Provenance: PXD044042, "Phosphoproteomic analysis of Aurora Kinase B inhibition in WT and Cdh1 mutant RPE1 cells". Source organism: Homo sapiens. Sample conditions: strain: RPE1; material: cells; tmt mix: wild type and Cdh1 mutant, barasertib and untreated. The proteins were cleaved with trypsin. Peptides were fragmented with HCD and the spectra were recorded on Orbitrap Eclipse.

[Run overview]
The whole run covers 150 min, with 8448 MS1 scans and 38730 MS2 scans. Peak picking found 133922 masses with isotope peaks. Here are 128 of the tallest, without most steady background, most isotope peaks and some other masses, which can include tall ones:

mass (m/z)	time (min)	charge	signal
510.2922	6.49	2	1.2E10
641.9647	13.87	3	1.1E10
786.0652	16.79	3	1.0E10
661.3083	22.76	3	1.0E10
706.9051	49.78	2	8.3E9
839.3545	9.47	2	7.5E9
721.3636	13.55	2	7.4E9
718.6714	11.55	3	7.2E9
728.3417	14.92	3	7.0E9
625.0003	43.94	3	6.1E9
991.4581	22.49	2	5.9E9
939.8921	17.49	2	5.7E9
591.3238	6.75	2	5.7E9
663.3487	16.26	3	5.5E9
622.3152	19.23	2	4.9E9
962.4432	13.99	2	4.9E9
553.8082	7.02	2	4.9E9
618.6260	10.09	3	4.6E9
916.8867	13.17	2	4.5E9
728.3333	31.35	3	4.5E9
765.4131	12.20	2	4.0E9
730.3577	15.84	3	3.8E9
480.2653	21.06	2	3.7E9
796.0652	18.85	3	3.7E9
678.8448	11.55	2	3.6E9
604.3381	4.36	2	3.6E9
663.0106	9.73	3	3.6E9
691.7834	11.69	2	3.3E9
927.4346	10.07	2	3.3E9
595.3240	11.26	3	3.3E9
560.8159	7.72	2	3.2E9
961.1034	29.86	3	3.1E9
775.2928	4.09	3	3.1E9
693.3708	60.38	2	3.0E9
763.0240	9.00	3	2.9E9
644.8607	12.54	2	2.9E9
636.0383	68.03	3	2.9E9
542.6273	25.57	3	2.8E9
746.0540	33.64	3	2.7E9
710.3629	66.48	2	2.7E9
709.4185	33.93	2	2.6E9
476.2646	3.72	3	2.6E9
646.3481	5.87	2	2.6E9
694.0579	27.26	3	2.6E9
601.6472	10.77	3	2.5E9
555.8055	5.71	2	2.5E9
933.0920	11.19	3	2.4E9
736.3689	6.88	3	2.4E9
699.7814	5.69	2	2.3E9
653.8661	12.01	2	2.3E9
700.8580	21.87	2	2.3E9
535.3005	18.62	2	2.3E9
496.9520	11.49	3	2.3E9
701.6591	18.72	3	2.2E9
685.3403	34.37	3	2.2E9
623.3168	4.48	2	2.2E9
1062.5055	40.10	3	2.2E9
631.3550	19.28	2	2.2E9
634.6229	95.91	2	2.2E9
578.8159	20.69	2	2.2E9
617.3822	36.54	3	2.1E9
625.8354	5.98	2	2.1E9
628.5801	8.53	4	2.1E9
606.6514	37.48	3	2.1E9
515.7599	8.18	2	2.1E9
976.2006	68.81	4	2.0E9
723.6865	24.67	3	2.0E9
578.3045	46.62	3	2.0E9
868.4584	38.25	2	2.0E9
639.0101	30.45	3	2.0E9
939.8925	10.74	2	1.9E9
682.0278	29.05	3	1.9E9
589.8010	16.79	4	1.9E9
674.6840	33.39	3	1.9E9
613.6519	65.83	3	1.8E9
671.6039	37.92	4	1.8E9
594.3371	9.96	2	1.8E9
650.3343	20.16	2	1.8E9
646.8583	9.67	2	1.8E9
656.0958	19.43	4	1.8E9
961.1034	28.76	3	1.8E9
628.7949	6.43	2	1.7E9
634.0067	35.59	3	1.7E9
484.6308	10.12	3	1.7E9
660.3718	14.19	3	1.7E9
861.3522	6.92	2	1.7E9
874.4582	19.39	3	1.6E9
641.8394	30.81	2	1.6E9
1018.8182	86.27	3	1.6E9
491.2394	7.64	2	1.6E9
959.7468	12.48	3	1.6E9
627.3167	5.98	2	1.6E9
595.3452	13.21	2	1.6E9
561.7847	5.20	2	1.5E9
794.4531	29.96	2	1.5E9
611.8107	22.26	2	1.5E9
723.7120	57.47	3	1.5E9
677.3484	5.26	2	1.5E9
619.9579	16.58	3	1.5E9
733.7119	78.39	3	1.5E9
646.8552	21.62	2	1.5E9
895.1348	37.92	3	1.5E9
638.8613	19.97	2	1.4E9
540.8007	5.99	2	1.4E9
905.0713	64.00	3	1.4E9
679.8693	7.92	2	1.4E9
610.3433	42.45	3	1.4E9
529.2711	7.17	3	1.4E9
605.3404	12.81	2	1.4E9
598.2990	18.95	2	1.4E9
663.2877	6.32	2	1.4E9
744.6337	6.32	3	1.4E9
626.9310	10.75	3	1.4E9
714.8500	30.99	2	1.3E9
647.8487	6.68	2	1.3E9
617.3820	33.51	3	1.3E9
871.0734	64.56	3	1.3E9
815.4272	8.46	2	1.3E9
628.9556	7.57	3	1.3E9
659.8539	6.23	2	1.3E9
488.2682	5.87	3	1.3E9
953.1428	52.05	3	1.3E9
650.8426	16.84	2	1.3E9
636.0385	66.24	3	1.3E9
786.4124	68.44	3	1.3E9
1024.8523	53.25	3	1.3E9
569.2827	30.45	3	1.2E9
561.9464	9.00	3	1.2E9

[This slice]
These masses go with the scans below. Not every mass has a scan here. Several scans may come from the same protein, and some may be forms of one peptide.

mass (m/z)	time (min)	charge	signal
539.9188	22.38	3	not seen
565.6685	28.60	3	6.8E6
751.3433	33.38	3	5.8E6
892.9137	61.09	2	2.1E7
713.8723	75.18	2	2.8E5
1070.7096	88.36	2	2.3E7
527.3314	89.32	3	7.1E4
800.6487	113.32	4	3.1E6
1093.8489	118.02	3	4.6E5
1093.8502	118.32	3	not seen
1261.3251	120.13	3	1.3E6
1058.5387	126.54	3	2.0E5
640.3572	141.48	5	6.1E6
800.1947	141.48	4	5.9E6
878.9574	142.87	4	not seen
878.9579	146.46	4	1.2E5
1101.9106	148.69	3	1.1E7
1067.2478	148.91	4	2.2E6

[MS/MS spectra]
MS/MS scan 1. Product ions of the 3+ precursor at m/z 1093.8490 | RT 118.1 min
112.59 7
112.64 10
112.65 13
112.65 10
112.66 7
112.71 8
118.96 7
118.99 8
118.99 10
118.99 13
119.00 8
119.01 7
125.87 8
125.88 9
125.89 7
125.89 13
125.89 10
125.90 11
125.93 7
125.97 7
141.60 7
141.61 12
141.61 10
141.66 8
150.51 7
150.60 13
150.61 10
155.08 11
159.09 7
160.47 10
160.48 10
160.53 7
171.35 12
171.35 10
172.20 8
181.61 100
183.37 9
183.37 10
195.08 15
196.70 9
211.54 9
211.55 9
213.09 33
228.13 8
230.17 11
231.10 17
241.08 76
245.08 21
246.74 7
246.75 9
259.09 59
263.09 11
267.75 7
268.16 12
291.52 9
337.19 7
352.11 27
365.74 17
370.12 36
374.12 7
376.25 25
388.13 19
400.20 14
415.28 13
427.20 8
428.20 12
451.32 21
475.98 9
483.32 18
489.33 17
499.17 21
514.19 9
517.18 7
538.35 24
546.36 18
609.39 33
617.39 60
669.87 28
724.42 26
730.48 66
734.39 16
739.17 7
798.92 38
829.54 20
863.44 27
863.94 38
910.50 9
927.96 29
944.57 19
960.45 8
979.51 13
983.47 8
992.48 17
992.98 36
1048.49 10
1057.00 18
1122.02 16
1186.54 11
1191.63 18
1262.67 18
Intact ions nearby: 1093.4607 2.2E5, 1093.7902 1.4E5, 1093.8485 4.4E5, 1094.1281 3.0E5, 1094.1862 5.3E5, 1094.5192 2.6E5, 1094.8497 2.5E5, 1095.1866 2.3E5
Fragment assignments:
ion	m/z
y1	451.32
y2	538.35
y3	609.39
y4	724.42
y5	910.50
b1	376.25
b2	489.33
b3	546.36
b4	617.39
b5	730.48
b6	829.54
b7	944.57
b9	1191.63
b10	1262.67
y6-H3PO4	979.51
y14-H3PO4++	960.45
int(PGL)	268.16
int(PGLC[Carbamidomethyl])	428.20
int(PDWD)	514.19
immonium W	159.09
Rank 1: [TMTpro]-ALGALVDSC[Carbamidomethyl]APGLC[Carbamidomethyl]PDWDS[Phospho]WDASK[TMTpro], high, 99%

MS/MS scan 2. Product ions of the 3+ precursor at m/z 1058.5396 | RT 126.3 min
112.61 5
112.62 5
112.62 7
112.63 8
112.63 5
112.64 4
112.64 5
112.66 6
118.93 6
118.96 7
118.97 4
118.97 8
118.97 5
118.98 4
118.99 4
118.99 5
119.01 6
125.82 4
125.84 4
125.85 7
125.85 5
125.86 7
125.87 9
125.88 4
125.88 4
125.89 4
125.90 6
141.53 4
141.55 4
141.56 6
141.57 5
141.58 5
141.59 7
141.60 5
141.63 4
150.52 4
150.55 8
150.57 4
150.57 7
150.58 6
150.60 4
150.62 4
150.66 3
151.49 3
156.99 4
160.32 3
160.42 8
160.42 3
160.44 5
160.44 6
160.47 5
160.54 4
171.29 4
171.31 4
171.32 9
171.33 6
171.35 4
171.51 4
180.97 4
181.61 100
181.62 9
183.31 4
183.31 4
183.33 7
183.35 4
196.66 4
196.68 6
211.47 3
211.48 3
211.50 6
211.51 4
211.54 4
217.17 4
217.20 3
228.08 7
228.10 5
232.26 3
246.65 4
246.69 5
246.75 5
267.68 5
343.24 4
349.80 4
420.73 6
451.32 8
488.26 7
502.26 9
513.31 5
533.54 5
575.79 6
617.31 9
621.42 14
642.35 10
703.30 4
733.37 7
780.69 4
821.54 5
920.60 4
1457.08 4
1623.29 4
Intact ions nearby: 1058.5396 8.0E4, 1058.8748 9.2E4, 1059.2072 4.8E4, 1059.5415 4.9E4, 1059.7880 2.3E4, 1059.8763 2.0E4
Fragment assignments:
ion	m/z
y1	451.32
y3	621.42
y5	821.54
y6	920.60
b2	513.31
b3	642.35
b5++	420.73
b6++	502.26
b7++	575.79
b10++	733.37
b8-H2O++	617.31
Rank 1: [TMTpro]-AHEPTYFTVDC[Carbamidomethyl]AEAGQGDVSIGIK[TMTpro], fairly high, 90%

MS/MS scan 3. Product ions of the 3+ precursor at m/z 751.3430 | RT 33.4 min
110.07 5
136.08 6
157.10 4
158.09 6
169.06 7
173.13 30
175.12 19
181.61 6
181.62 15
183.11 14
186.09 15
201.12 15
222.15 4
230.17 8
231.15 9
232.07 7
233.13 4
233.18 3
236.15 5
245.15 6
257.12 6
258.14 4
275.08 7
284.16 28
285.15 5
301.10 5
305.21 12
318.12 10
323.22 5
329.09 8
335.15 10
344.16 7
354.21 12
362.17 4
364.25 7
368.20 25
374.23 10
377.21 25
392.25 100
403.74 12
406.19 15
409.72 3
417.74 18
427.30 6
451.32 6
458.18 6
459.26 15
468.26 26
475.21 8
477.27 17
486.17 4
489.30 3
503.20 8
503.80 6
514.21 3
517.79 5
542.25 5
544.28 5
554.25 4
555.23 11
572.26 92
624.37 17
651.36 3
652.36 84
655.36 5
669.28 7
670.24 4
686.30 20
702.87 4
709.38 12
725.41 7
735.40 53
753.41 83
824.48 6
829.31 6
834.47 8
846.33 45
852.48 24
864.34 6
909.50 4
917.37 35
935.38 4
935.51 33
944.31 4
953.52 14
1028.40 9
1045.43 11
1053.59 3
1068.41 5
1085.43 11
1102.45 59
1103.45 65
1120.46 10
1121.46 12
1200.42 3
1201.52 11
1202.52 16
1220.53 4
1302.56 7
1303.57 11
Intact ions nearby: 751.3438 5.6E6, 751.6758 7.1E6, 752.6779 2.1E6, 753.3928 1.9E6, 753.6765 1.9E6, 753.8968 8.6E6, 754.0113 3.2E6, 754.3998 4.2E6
Fragment assignments:
ion	m/z
y1	175.12
y2	335.15
y3	406.19
y5	670.24
y7	944.31
y10	1200.42
b1	392.25
b2	489.30
b3	652.36
b4	753.41
b5	852.48
b6	953.52
y1-NH3	158.09
y2-NH3	318.12
y4-H3PO4	475.21
y5-H3PO4	572.26
y6-H3PO4	686.30
y7-H3PO4	846.33
y8-H3PO4	917.37
y9-H3PO4	1045.43
y10-H3PO4	1102.45
y11-H3PO4	1201.52
y12-H3PO4	1302.56
b4-H2O	735.40
b5-H2O	834.47
b6-H2O	935.51
a1	364.25
a3	624.37
a4	725.41
a5	824.48
int(VG)	157.10
int(TV-CO)	173.13
int(TV-H2O)	183.11
int(GQ)	186.09
int(TV)	201.12
int(AC[Carbamidomethyl])	232.07
int(GQA)	257.12
int(TVG)	258.14
int(C[Carbamidomethyl]N)	275.08
int(VGQ)	285.15
int(PYT-H2O)	344.16
int(PYT)	362.17
immonium Y	136.08
whole tag	305.21
y10-H3PO4 13C	1103.45
y11-H3PO4 13C	1202.52
y12-H3PO4 13C	1303.57
Rank 1: [TMTpro]-SPYTVTVGQAC[Carbamidomethyl]NPS[Phospho]AC[Carbamidomethyl]R, high, 99%

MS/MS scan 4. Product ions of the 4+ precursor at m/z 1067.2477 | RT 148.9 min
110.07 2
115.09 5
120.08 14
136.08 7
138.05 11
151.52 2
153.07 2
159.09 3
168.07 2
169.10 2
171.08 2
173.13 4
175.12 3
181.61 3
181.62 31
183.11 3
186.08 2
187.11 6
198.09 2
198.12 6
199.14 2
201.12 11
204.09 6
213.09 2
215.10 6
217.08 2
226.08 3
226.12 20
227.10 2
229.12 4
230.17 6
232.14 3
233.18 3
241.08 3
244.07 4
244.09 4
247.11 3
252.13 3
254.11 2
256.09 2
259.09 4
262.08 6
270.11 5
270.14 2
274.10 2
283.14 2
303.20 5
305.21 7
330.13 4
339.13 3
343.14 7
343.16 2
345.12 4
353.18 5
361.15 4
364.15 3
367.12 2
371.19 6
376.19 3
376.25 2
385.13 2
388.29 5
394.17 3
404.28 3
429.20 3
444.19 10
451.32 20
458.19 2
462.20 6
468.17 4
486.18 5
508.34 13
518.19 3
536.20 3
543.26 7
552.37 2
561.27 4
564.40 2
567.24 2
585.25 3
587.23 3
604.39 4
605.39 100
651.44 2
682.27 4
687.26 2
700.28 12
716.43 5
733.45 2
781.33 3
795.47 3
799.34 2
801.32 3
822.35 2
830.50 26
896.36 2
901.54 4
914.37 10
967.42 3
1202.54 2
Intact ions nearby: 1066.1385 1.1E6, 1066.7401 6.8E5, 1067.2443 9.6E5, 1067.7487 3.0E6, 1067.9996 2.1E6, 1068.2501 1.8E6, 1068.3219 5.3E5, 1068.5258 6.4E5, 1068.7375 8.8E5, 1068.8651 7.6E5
Fragment assignments:
ion	m/z
y1	451.32
y2	508.34
y3	605.39
y3++	303.20
y4	733.45
y5	830.50
y6	901.54
b2	201.12
b3	361.15
b4	462.20
b5	561.27
b7	822.35
y4-NH3	716.43
b2-H2O	183.11
b3-H2O	343.14
b4-H2O	444.19
b5-H2O	543.26
a2	173.13
int(AP)	169.10
int(VD-CO)	187.11
int(PQ-CO)	198.12
int(VV)	199.14
int(PD)	213.09
int(VD)	215.10
int(SE)	217.08
int(EN-H2O)	226.08
int(PQ)	226.12
int(EV)	229.12
int(TC[Carbamidomethyl]-H2O)	244.07
int(EN)	244.09
int(TAP-H2O)	252.13
int(GSE-H2O)	256.09
int(TC[Carbamidomethyl])	262.08
int(PDG)	270.11
int(TAP)	270.14
int(GSE)	274.10
int(DVD)	330.13
int(VEN)	343.16
int(TFD)	364.15
int(FDI)	376.19
int(VDVD)	429.20
int(PDGSE)	486.18
int(PDGSEV)	585.25
immonium F	120.08
immonium Y	136.08
whole tag	305.21
Rank 1: VTC[Carbamidomethyl]TVC[Carbamidomethyl]TPDGSEVDVDVVENEDGTFDIFYTAPQPGK[TMTpro], fairly high, 90%

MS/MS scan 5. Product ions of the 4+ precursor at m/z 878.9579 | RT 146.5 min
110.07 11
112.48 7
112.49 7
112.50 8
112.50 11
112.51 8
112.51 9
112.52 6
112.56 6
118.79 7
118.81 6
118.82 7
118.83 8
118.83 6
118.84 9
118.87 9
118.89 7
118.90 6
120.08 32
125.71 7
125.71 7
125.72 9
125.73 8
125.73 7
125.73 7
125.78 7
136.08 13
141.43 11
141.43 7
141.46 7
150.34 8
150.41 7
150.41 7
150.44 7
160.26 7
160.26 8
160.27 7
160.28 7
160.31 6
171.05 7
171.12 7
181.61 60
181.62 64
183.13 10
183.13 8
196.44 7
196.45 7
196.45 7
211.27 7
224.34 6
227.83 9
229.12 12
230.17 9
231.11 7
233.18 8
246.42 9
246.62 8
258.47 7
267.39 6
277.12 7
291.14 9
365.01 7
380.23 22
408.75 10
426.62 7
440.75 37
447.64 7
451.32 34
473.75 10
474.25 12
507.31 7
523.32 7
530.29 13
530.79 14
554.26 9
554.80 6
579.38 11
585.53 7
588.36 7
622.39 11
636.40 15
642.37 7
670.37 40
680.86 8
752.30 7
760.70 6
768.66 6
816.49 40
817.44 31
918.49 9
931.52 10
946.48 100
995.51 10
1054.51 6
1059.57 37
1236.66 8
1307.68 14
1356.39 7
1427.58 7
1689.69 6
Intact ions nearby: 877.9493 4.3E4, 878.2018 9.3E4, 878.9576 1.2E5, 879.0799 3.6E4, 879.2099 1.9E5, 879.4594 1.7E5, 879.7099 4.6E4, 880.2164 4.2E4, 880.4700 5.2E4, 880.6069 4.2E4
Fragment assignments:
ion	m/z
y1	451.32
y2	579.38
y3	636.40
y5++	440.75
y6	995.51
y8	1236.66
b2	507.31
b3	670.37
b4	817.44
b5	946.48
b6	1059.57
b8	1307.68
y5-CH4SO	816.49
y5-CH4SO++	408.75
y6-CH4SO	931.52
a3	642.37
a5	918.49
immonium F	120.08
immonium Y	136.08
Rank 1: [TMTpro]-TTYFEIFTAGAGTGEVEVVIQDPM[Oxidation]GQK[TMTpro], fairly high, 90%

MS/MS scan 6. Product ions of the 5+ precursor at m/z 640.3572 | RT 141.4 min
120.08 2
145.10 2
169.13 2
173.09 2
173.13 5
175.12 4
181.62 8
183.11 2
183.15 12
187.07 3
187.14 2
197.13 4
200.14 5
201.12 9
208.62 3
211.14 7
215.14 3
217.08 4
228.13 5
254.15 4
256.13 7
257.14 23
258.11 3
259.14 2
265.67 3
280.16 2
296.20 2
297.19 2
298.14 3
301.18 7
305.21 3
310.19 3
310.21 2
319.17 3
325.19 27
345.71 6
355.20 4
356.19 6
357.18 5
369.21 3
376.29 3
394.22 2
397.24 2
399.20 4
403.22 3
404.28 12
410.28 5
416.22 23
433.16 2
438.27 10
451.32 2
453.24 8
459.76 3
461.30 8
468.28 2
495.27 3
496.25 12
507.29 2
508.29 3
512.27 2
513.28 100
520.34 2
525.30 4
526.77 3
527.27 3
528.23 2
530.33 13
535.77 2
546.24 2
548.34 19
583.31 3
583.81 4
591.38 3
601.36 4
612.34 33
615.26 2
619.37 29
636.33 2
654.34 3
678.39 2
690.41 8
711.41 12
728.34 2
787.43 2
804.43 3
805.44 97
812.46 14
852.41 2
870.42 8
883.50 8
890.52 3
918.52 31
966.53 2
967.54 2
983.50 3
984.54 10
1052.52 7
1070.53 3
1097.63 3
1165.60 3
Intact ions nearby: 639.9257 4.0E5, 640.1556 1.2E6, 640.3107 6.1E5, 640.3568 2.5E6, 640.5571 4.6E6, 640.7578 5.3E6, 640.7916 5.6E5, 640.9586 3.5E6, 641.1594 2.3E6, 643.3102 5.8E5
Fragment assignments:
ion	m/z
y1	175.12
y3	319.17
y4	416.22
y4++	208.62
y5	513.28
y5++	257.14
y6	612.34
y7	711.41
y8	812.46
y9	883.50
y10	984.54
y11	1097.63
b1	404.28
b2	461.30
b3	548.34
b4	619.37
b5	690.41
b6	805.44
b7	918.52
y4-NH3	399.20
y5-H2O	495.27
y5-NH3	496.25
y10-H2O	966.53
b3-H2O	530.33
b4-H2O	601.36
b6-H2O	787.43
a1	376.29
a3	520.34
a4	591.38
a7	890.52
int(TA-CO)	145.10
int(VP-CO)	169.13
int(TA)	173.09
int(IS-CO)	173.13
int(IS-H2O)	183.11
int(IP-CO)	183.15
int(AD)	187.07
int(LT-CO)	187.14
int(VP)	197.13
int(IN-CO)	200.14
int(IS)	201.12
int(IP)	211.14
int(LT)	215.14
int(SE)	217.08
int(IN)	228.13
int(AAD)	258.11
int(VVP)	296.20
int(PIN)	325.19
int(TVVP)	397.24
int(SETD)	433.16
int(IPIN)	438.27
int(PINIS)	525.30
int(PINISE)	654.34
whole tag	305.21
y10-H2O 13C	967.54
Rank 1: [TMTpro]-VGSAADIPINISETDLSLLTATVVPPSGR, high, 99%

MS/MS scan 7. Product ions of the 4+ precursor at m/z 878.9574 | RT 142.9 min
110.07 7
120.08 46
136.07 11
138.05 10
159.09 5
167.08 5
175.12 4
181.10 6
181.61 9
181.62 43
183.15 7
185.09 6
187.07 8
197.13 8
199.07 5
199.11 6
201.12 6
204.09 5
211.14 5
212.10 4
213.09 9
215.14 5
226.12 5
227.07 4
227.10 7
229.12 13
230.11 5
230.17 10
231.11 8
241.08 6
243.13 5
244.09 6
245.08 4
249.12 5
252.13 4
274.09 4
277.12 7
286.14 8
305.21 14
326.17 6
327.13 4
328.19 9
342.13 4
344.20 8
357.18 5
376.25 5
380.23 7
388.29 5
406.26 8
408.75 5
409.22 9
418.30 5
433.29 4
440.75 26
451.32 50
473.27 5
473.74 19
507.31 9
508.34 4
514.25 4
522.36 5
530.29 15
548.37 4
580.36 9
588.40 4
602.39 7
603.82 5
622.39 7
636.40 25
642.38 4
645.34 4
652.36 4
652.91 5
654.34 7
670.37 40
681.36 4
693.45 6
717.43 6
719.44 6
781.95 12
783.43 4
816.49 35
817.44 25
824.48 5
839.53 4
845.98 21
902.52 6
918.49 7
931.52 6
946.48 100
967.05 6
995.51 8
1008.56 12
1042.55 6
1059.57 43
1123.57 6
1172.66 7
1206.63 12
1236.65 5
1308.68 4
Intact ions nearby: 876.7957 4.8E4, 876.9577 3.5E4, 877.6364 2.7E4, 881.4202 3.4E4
Same precursor as scan 5, but 4 min earlier. The peaks in common include scan 5's b4, b5, b6, y1, y3, y5++, y6 and y8.
Fragment assignments:
ion	m/z
y1	451.32
y3	636.40
y4	783.43
y5++	440.75
y6	995.51
y7	1123.57
y8	1236.65
b1	406.26
b2	507.31
b3	670.37
b4	817.44
b5	946.48
b6	1059.57
b7	1206.63
y4-CH4SO	719.44
y5-CH4SO	816.49
y5-CH4SO++	408.75
y6-CH4SO	931.52
y8-CH4SO	1172.66
b3-H2O	652.36
a3	642.38
a5	918.49
int(DP-CO)	185.09
int(GE)	187.07
int(EV-CO)	201.12
int(TAG-H2O)	212.10
int(DP)	213.09
int(EI-CO)	215.14
int(EV)	229.12
int(TAG)	230.11
int(FT-H2O)	231.11
int(EI)	243.13
int(QD)	244.09
int(FT)	249.12
int(FE)	277.12
int(GEV)	286.14
int(VEV)	328.19
int(IQD)	357.18
immonium F	120.08
immonium Y	136.07
whole tag	305.21
Rank 1: [TMTpro]-TTYFEIFTAGAGTGEVEVVIQDPM[Oxidation]GQK[TMTpro], high, 99%

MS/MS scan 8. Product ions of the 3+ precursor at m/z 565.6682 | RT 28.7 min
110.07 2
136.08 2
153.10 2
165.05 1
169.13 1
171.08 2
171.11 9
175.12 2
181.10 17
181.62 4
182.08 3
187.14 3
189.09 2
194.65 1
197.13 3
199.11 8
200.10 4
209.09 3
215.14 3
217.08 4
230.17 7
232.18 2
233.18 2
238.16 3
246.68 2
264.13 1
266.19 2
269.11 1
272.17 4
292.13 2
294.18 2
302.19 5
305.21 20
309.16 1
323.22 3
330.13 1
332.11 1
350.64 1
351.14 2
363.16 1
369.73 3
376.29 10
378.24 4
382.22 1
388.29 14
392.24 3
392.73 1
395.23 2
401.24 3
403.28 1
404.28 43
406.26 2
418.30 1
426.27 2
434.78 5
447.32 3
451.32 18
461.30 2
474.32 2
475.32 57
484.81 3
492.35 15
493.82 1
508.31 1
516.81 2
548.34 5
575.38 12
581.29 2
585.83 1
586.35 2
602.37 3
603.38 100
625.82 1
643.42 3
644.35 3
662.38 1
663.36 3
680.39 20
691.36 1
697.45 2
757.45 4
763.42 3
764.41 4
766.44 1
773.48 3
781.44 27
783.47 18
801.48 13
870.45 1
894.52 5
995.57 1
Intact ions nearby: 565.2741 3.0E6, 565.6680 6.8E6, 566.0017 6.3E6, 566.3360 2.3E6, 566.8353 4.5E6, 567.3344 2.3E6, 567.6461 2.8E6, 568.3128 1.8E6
Fragment assignments:
ion	m/z
y1	451.32
y3	680.39
y4	781.44
y5	894.52
y6	995.57
b1	404.28
b2	475.32
b3	603.38
b5	801.48
y2-NH3	548.34
y3-H2O	662.38
y3-NH3	663.36
y4-H2O	763.42
y4-NH3	764.41
y4-H2O++	382.22
b3-NH3	586.35
b5-H2O	783.47
a1	376.29
a2	447.32
a3	575.38
a5	773.48
int(PT-CO)	171.11
int(PT-H2O)	181.10
int(TI-CO)	187.14
int(TD-CO)	189.09
int(TI-H2O)	197.13
int(PT)	199.11
int(AQ)	200.10
int(TI)	215.14
int(TD)	217.08
whole tag	305.21
Rank 1: [TMTpro]-VAQPTITDNK[TMTpro], high, 99%

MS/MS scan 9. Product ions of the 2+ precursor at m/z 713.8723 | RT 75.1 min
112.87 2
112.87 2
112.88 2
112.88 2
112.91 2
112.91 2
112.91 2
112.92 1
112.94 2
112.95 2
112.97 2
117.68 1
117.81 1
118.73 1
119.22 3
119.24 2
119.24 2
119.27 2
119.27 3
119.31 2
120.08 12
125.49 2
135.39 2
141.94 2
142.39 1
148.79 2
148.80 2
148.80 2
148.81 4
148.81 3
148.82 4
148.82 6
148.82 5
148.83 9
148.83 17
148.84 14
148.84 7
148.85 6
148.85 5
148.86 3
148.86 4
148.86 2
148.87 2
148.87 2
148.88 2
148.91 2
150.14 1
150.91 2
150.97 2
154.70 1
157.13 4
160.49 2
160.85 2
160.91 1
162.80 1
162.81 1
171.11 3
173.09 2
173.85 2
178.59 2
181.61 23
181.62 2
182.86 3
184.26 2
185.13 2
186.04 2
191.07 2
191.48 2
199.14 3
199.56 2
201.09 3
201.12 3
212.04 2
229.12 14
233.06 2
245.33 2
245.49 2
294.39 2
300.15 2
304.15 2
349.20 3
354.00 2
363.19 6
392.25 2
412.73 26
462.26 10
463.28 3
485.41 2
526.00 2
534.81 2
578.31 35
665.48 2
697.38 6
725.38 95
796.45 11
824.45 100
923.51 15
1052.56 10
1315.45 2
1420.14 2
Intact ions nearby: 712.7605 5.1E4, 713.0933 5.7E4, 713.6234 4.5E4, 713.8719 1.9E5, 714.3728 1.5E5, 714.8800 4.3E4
Fragment assignments:
ion	m/z
y2	191.07
y3	304.15
b1	392.25
b2	463.28
b3	578.31
b4	725.38
b5	824.45
b6	923.51
b7	1052.56
a4	697.38
a5	796.45
int(AI-CO)	157.13
int(IG)	171.11
int(EA-CO)	173.09
int(AI)	185.13
int(VV)	199.14
int(EA)	201.09
int(VE-CO)	201.12
int(VE)	229.12
int(VEA)	300.15
immonium F	120.08
Rank 1: [TMTpro]-SADFVVEAIGD, high, 99%

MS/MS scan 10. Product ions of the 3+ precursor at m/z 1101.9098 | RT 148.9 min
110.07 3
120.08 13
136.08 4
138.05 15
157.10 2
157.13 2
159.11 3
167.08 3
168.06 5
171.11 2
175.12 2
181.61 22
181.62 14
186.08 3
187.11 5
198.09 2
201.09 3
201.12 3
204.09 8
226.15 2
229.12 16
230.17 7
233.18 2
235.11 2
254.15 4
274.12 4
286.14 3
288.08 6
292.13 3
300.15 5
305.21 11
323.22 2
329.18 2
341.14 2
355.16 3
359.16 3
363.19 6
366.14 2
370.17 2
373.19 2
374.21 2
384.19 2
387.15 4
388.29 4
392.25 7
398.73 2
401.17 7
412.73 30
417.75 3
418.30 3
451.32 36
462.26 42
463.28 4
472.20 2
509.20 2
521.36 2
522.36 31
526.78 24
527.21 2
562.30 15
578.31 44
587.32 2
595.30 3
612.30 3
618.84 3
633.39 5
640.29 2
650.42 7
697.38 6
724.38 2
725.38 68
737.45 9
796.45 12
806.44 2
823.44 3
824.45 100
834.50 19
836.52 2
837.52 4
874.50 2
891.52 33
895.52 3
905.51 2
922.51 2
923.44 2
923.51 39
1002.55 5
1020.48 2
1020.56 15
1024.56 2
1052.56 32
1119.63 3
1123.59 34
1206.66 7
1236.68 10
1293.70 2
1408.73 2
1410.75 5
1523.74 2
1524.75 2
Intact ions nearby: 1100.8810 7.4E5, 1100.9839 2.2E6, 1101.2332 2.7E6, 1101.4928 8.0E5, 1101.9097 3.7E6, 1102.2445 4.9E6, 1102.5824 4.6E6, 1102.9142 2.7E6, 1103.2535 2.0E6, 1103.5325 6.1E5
Compared with scan 9, the neutral mass is about 1876.98 Da heavier. The peaks in common include scan 9's b1, b2, b3, b4, b5, b6 and b7.
Fragment assignments:
ion	m/z
y1	451.32
y2	522.36
y3	650.42
y4	737.45
y5	834.50
y5++	417.75
y6	891.52
y7	1020.56
y8	1119.63
y9	1206.66
y11	1410.75
b1	392.25
b2	463.28
b3	578.31
b4	725.38
b5	824.45
b6	923.51
b7	1052.56
b8	1123.59
b9	1236.68
b10	1293.70
b11	1408.73
y3-NH3	633.39
y6-NH3	874.50
y7-H2O	1002.55
b5-H2O	806.44
b6-H2O	905.51
a4	697.38
a5	796.45
a6	895.52
a7	1024.56
int(VG)	157.10
int(SV-CO)	159.11
int(IG)	171.11
int(SV)	187.11
int(EA)	201.09
int(VE-CO)	201.12
int(VE)	229.12
int(FS)	235.11
int(GFS-H2O)	274.12
int(IGD)	286.14
int(GDD)	288.08
int(GFS)	292.13
int(VEA)	300.15
int(GTLG)	329.18
int(GPSQ)	370.17
int(PSQA)	384.19
int(GDDV)	387.15
int(IGDD)	401.17
immonium F	120.08
whole tag	305.21
Rank 1: [TMTpro]-SADFVVEAIGDDVGTLGFSVEGPSQAK[TMTpro], high, 99%

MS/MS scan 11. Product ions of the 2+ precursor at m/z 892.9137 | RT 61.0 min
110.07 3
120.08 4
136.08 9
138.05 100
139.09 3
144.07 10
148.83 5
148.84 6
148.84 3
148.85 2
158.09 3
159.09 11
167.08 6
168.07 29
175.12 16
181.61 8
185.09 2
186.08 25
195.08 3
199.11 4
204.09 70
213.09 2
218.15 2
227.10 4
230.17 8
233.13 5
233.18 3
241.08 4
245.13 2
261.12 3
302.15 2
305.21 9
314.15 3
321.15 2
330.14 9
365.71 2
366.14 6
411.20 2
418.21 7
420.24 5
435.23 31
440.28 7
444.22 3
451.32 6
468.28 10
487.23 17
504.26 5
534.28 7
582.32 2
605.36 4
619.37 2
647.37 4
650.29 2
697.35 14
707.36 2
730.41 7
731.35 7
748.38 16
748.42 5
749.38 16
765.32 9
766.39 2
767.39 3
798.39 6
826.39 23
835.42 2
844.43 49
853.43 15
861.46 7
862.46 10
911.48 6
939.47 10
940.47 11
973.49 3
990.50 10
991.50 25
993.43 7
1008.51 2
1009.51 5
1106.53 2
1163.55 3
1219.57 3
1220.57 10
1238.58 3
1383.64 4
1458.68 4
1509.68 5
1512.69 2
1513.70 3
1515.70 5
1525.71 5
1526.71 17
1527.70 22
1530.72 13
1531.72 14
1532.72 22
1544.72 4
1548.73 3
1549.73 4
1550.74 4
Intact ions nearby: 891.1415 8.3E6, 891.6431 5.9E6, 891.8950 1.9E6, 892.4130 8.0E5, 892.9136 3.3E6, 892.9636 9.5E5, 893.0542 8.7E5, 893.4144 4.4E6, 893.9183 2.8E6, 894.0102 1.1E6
Fragment assignments:
ion	m/z
y1	175.12
y3	435.23
b1	468.28
b3	582.32
b4	697.35
b5	826.39
b6	939.47
y1-NH3	158.09
y2-NH3	321.15
y3-NH3	418.21
y4-H3PO4	504.26
y6-H3PO4	748.38
y7-H3PO4	861.46
y8-H3PO4	990.50
y11-H3PO4	1219.57
a1	440.28
a5	798.39
a6	911.48
immonium F	120.08
immonium Y	136.08
whole tag	305.21
b6 13C	940.47
Rank 1: [TMTpro]-YGGDEIPFS[Phospho]PYR, high, 99%

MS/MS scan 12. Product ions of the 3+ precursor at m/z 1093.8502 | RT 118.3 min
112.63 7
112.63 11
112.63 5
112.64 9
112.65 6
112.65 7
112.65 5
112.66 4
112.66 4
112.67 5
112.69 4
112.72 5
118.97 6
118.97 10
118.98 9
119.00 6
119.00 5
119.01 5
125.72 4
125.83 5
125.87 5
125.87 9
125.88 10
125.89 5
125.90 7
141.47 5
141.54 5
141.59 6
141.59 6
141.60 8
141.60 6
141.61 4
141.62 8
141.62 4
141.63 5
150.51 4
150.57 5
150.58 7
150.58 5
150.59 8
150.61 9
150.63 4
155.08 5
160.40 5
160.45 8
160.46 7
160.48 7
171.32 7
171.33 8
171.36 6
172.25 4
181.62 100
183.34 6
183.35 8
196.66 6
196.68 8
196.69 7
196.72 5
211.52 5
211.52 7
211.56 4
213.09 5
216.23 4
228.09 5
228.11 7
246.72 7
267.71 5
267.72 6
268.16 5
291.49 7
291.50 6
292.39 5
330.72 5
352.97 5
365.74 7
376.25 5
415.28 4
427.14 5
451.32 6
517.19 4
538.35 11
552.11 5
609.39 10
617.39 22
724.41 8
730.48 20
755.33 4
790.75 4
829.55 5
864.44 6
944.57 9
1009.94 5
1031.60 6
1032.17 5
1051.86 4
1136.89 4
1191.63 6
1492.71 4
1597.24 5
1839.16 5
The same precursor as scan 1 and at about the same time. Shared peaks include scan 1's b5, b6, b7, b9, y1, y2, y3 and y4.
Fragment assignments:
ion	m/z
y1	451.32
y2	538.35
y3	609.39
y4	724.41
b1	376.25
b4	617.39
b5	730.48
b6	829.55
b7	944.57
b8	1031.60
b9	1191.63
y10-H3PO4	1492.71
Rank 1: [TMTpro]-ALGALVDSC[Carbamidomethyl]APGLC[Carbamidomethyl]PDWDS[Phospho]WDASK[TMTpro], high, 98%

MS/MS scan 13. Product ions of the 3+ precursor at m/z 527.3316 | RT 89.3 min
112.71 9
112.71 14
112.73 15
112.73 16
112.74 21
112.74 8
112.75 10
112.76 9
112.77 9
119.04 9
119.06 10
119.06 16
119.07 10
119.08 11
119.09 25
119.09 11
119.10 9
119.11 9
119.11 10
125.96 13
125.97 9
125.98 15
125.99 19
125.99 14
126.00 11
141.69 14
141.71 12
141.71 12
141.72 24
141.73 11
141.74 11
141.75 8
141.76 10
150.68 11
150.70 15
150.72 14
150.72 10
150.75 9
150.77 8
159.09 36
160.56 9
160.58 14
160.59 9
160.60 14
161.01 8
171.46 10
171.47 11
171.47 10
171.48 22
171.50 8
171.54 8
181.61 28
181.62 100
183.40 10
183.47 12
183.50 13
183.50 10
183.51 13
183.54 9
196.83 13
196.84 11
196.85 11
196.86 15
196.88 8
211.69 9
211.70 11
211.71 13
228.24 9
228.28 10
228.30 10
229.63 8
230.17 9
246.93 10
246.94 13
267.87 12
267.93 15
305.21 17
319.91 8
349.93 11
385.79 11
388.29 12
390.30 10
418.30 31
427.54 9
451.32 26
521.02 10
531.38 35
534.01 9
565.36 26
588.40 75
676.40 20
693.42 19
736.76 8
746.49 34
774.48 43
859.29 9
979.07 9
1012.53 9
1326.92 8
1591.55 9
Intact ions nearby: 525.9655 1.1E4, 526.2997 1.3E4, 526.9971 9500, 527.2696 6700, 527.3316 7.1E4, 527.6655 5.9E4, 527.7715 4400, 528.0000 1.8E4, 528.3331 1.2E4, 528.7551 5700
Fragment assignments:
ion	m/z
y1	451.32
y2	565.36
y3	693.42
b1	418.30
b2	531.38
b3	588.40
b4	774.48
y3-NH3	676.40
a1	390.30
a4	746.49
immonium W	159.09
whole tag	305.21
Rank 1: [TMTpro]-LLGWIQNK[TMTpro], high, 99%

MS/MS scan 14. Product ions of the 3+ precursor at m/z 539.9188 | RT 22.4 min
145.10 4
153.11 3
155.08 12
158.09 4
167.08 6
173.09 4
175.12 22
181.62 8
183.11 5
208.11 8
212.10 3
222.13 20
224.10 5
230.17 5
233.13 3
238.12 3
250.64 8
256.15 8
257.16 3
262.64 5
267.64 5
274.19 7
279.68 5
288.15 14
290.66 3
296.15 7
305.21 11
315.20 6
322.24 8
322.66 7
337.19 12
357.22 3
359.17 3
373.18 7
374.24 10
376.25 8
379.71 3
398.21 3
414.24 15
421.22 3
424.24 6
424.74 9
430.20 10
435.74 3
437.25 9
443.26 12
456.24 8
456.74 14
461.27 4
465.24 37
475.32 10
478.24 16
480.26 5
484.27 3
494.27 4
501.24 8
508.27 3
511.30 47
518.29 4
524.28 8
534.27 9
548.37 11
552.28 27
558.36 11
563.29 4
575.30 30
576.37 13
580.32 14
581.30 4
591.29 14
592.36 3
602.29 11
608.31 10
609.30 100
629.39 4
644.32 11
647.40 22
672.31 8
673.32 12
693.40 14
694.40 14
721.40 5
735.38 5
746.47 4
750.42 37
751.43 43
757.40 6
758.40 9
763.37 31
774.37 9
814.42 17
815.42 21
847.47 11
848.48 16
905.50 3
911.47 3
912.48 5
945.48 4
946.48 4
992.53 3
Fragment assignments:
ion	m/z
y1	175.12
y2	274.19
y3	421.22
y4	478.24
y5	575.30
y5++	288.15
b1	465.24
b2	552.28
b3	609.30
b5	763.37
y1-NH3	158.09
y2-NH3	257.16
y3-CH4SO	357.22
y4-CH4SO	414.24
y5-CH4SO	511.30
y5-CH4SO++	256.15
y6-H3PO4	644.32
y6-H3PO4++	322.66
y7-H3PO4	757.40
y8-H3PO4	814.42
y9-H3PO4	911.47
y9-H3PO4++	456.24
b2-H2O	534.27
b3-H2O	591.29
b7-H3PO4	945.48
a1	437.25
a2	524.28
a3	581.30
a5	735.38
int(GPG)	212.10
whole tag	305.21
b7-H3PO4 13C	946.48
Rank 1: [TMTpro]-C[Carbamidomethyl]SGPGLS[Phospho]PGM[Oxidation]VR, high, 99%

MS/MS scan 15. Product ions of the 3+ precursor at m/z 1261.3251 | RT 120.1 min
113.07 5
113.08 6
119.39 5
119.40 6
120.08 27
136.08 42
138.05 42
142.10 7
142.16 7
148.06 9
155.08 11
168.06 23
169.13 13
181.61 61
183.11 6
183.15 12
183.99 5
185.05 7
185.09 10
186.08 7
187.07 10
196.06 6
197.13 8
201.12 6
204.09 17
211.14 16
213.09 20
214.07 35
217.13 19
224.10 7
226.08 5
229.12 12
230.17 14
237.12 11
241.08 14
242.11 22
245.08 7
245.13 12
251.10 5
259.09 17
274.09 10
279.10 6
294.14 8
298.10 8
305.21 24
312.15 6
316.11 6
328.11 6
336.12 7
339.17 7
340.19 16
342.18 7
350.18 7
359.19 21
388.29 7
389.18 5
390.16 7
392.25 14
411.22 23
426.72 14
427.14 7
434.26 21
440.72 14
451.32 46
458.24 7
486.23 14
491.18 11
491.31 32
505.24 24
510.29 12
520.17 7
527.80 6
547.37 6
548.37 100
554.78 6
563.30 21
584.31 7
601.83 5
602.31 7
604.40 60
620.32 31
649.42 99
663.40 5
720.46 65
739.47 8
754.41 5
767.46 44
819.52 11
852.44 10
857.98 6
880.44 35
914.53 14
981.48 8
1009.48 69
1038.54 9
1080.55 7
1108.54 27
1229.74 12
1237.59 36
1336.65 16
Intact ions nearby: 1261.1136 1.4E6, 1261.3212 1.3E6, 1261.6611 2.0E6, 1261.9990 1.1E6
Fragment assignments:
ion	m/z
y1	451.32
y3	649.42
y4	720.46
y5	819.52
y9	1229.74
y14++	857.98
b1	434.26
b2	563.30
b3	620.32
b5	880.44
b6	1009.48
b7	1108.54
b8	1237.59
b9	1336.65
b3-H2O	602.31
a5	852.44
a6	981.48
a7	1080.55
int(PGS-H2O)	224.10
int(PGS)	242.11
int(YDG)	336.12
int(PGSP)	339.17
int(PLE)	340.19
int(PFP)	342.18
int(GSPF)	389.18
int(PYE)	390.16
int(PLEA)	411.22
int(PGSPF)	486.23
int(PLEAV)	510.29
int(PFPLE)	584.31
immonium F	120.08
immonium Y	136.08
whole tag	305.21
Rank 1: [TMTpro]-EEGPYEVEVTYDGVPVPGSPFPLEAVAPTK[TMTpro], fairly high, 85%; alternatively other, very low, 15%

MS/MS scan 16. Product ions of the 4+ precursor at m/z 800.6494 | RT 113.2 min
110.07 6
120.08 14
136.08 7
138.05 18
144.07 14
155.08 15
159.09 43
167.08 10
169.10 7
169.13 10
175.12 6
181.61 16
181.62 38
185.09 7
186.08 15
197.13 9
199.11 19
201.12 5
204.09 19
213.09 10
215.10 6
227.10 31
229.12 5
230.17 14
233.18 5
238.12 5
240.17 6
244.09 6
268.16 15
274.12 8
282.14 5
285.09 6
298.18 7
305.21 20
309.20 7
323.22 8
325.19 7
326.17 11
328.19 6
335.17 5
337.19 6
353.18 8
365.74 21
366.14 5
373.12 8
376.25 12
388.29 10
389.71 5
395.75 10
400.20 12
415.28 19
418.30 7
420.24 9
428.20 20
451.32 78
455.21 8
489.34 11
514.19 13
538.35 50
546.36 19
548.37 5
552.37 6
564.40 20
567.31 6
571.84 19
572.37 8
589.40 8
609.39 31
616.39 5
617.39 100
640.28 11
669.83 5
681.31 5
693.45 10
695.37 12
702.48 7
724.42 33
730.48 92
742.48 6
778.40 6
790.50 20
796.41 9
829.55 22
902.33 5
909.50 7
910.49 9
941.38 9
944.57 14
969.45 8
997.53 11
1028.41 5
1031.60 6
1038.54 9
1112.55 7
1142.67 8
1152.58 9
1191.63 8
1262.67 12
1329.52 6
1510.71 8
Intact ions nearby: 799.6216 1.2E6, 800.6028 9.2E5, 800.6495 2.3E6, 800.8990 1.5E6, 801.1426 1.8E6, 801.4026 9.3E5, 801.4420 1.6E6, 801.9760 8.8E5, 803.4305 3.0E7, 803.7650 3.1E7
Compared with scan 1, this peptide measures about 79.96 Da lighter. The peaks in common include scan 1's b7, b9, b10, y1, y2, y3, y4 and y5.
Fragment assignments:
ion	m/z
y1	451.32
y2	538.35
y3	609.39
y4	724.42
y5	910.49
y6	997.53
y7	1112.55
y10	1510.71
y14++	969.45
b1	376.25
b2	489.34
b3	546.36
b4	617.39
b5	730.48
b6	829.55
b7	944.57
b8	1031.60
b9	1191.63
b10	1262.67
a4	589.40
a5	702.48
int(PG)	155.08
int(AP)	169.10
int(PD-CO)	185.09
int(PD)	213.09
int(VD)	215.10
int(PGL)	268.16
int(LC[Carbamidomethyl])	274.12
int(LVD)	328.19
int(C[Carbamidomethyl]PD)	373.12
int(PGLC[Carbamidomethyl])	428.20
int(PDWD)	514.19
int(PGLC[Carbamidomethyl]PD)	640.28
immonium W	159.09
whole tag	305.21
Rank 1: [TMTpro]-ALGALVDSC[Carbamidomethyl]APGLC[Carbamidomethyl]PDWDSWDASK[TMTpro], high, 99%

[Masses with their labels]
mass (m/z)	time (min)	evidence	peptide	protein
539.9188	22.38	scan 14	[TMTpro]-C[Carbamidomethyl]SGPGLS[Phospho]PGM[Oxidation]VR	FLNA
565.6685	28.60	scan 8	[TMTpro]-VAQPTITDNK[TMTpro]	FLNA
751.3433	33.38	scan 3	[TMTpro]-SPYTVTVGQAC[Carbamidomethyl]NPS[Phospho]AC[Carbamidomethyl]R	FLNA
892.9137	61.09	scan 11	[TMTpro]-YGGDEIPFS[Phospho]PYR	FLNA
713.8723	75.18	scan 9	[TMTpro]-SADFVVEAIGD	FLNA
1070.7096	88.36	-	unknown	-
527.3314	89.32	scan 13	[TMTpro]-LLGWIQNK[TMTpro]	FLNA (or a close relative)
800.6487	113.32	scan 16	[TMTpro]-ALGALVDSC[Carbamidomethyl]APGLC[Carbamidomethyl]PDWDSWDASK[TMTpro]	FLNA
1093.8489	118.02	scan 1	[TMTpro]-ALGALVDSC[Carbamidomethyl]APGLC[Carbamidomethyl]PDWDS[Phospho]WDASK[TMTpro]	FLNA
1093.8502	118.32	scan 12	[TMTpro]-ALGALVDSC[Carbamidomethyl]APGLC[Carbamidomethyl]PDWDS[Phospho]WDASK[TMTpro]	FLNA
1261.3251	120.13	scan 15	[TMTpro]-EEGPYEVEVTYDGVPVPGSPFPLEAVAPTK[TMTpro]	FLNA
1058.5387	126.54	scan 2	[TMTpro]-AHEPTYFTVDC[Carbamidomethyl]AEAGQGDVSIGIK[TMTpro]	FLNA
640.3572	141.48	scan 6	[TMTpro]-VGSAADIPINISETDLSLLTATVVPPSGR	FLNA
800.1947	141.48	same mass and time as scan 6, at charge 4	[TMTpro]-VGSAADIPINISETDLSLLTATVVPPSGR	FLNA
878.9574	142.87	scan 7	[TMTpro]-TTYFEIFTAGAGTGEVEVVIQDPM[Oxidation]GQK[TMTpro]	FLNA
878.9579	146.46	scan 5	[TMTpro]-TTYFEIFTAGAGTGEVEVVIQDPM[Oxidation]GQK[TMTpro]	FLNA
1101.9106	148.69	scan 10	[TMTpro]-SADFVVEAIGDDVGTLGFSVEGPSQAK[TMTpro]	FLNA
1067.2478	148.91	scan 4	VTC[Carbamidomethyl]TVC[Carbamidomethyl]TPDGSEVDVDVVENEDGTFDIFYTAPQPGK[TMTpro]	FLNA

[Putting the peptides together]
- Scans 1, 2, 3, 4, 5, 6, 7, 8, 9, 10, 11, 12, 13, 14, 15 and 16: 13 peptides of Filamin-A (FLNA, P21333). These scans cover residues 172-179, 197-220, 401-427, 468-484, 594-620, 786-809, 1037-1066, 1453-1464, 1622-1633, 1684-1719, 1815-1824 and 1965-1993 of its 2647 residues. 1 of the peptides could also come from a close relative.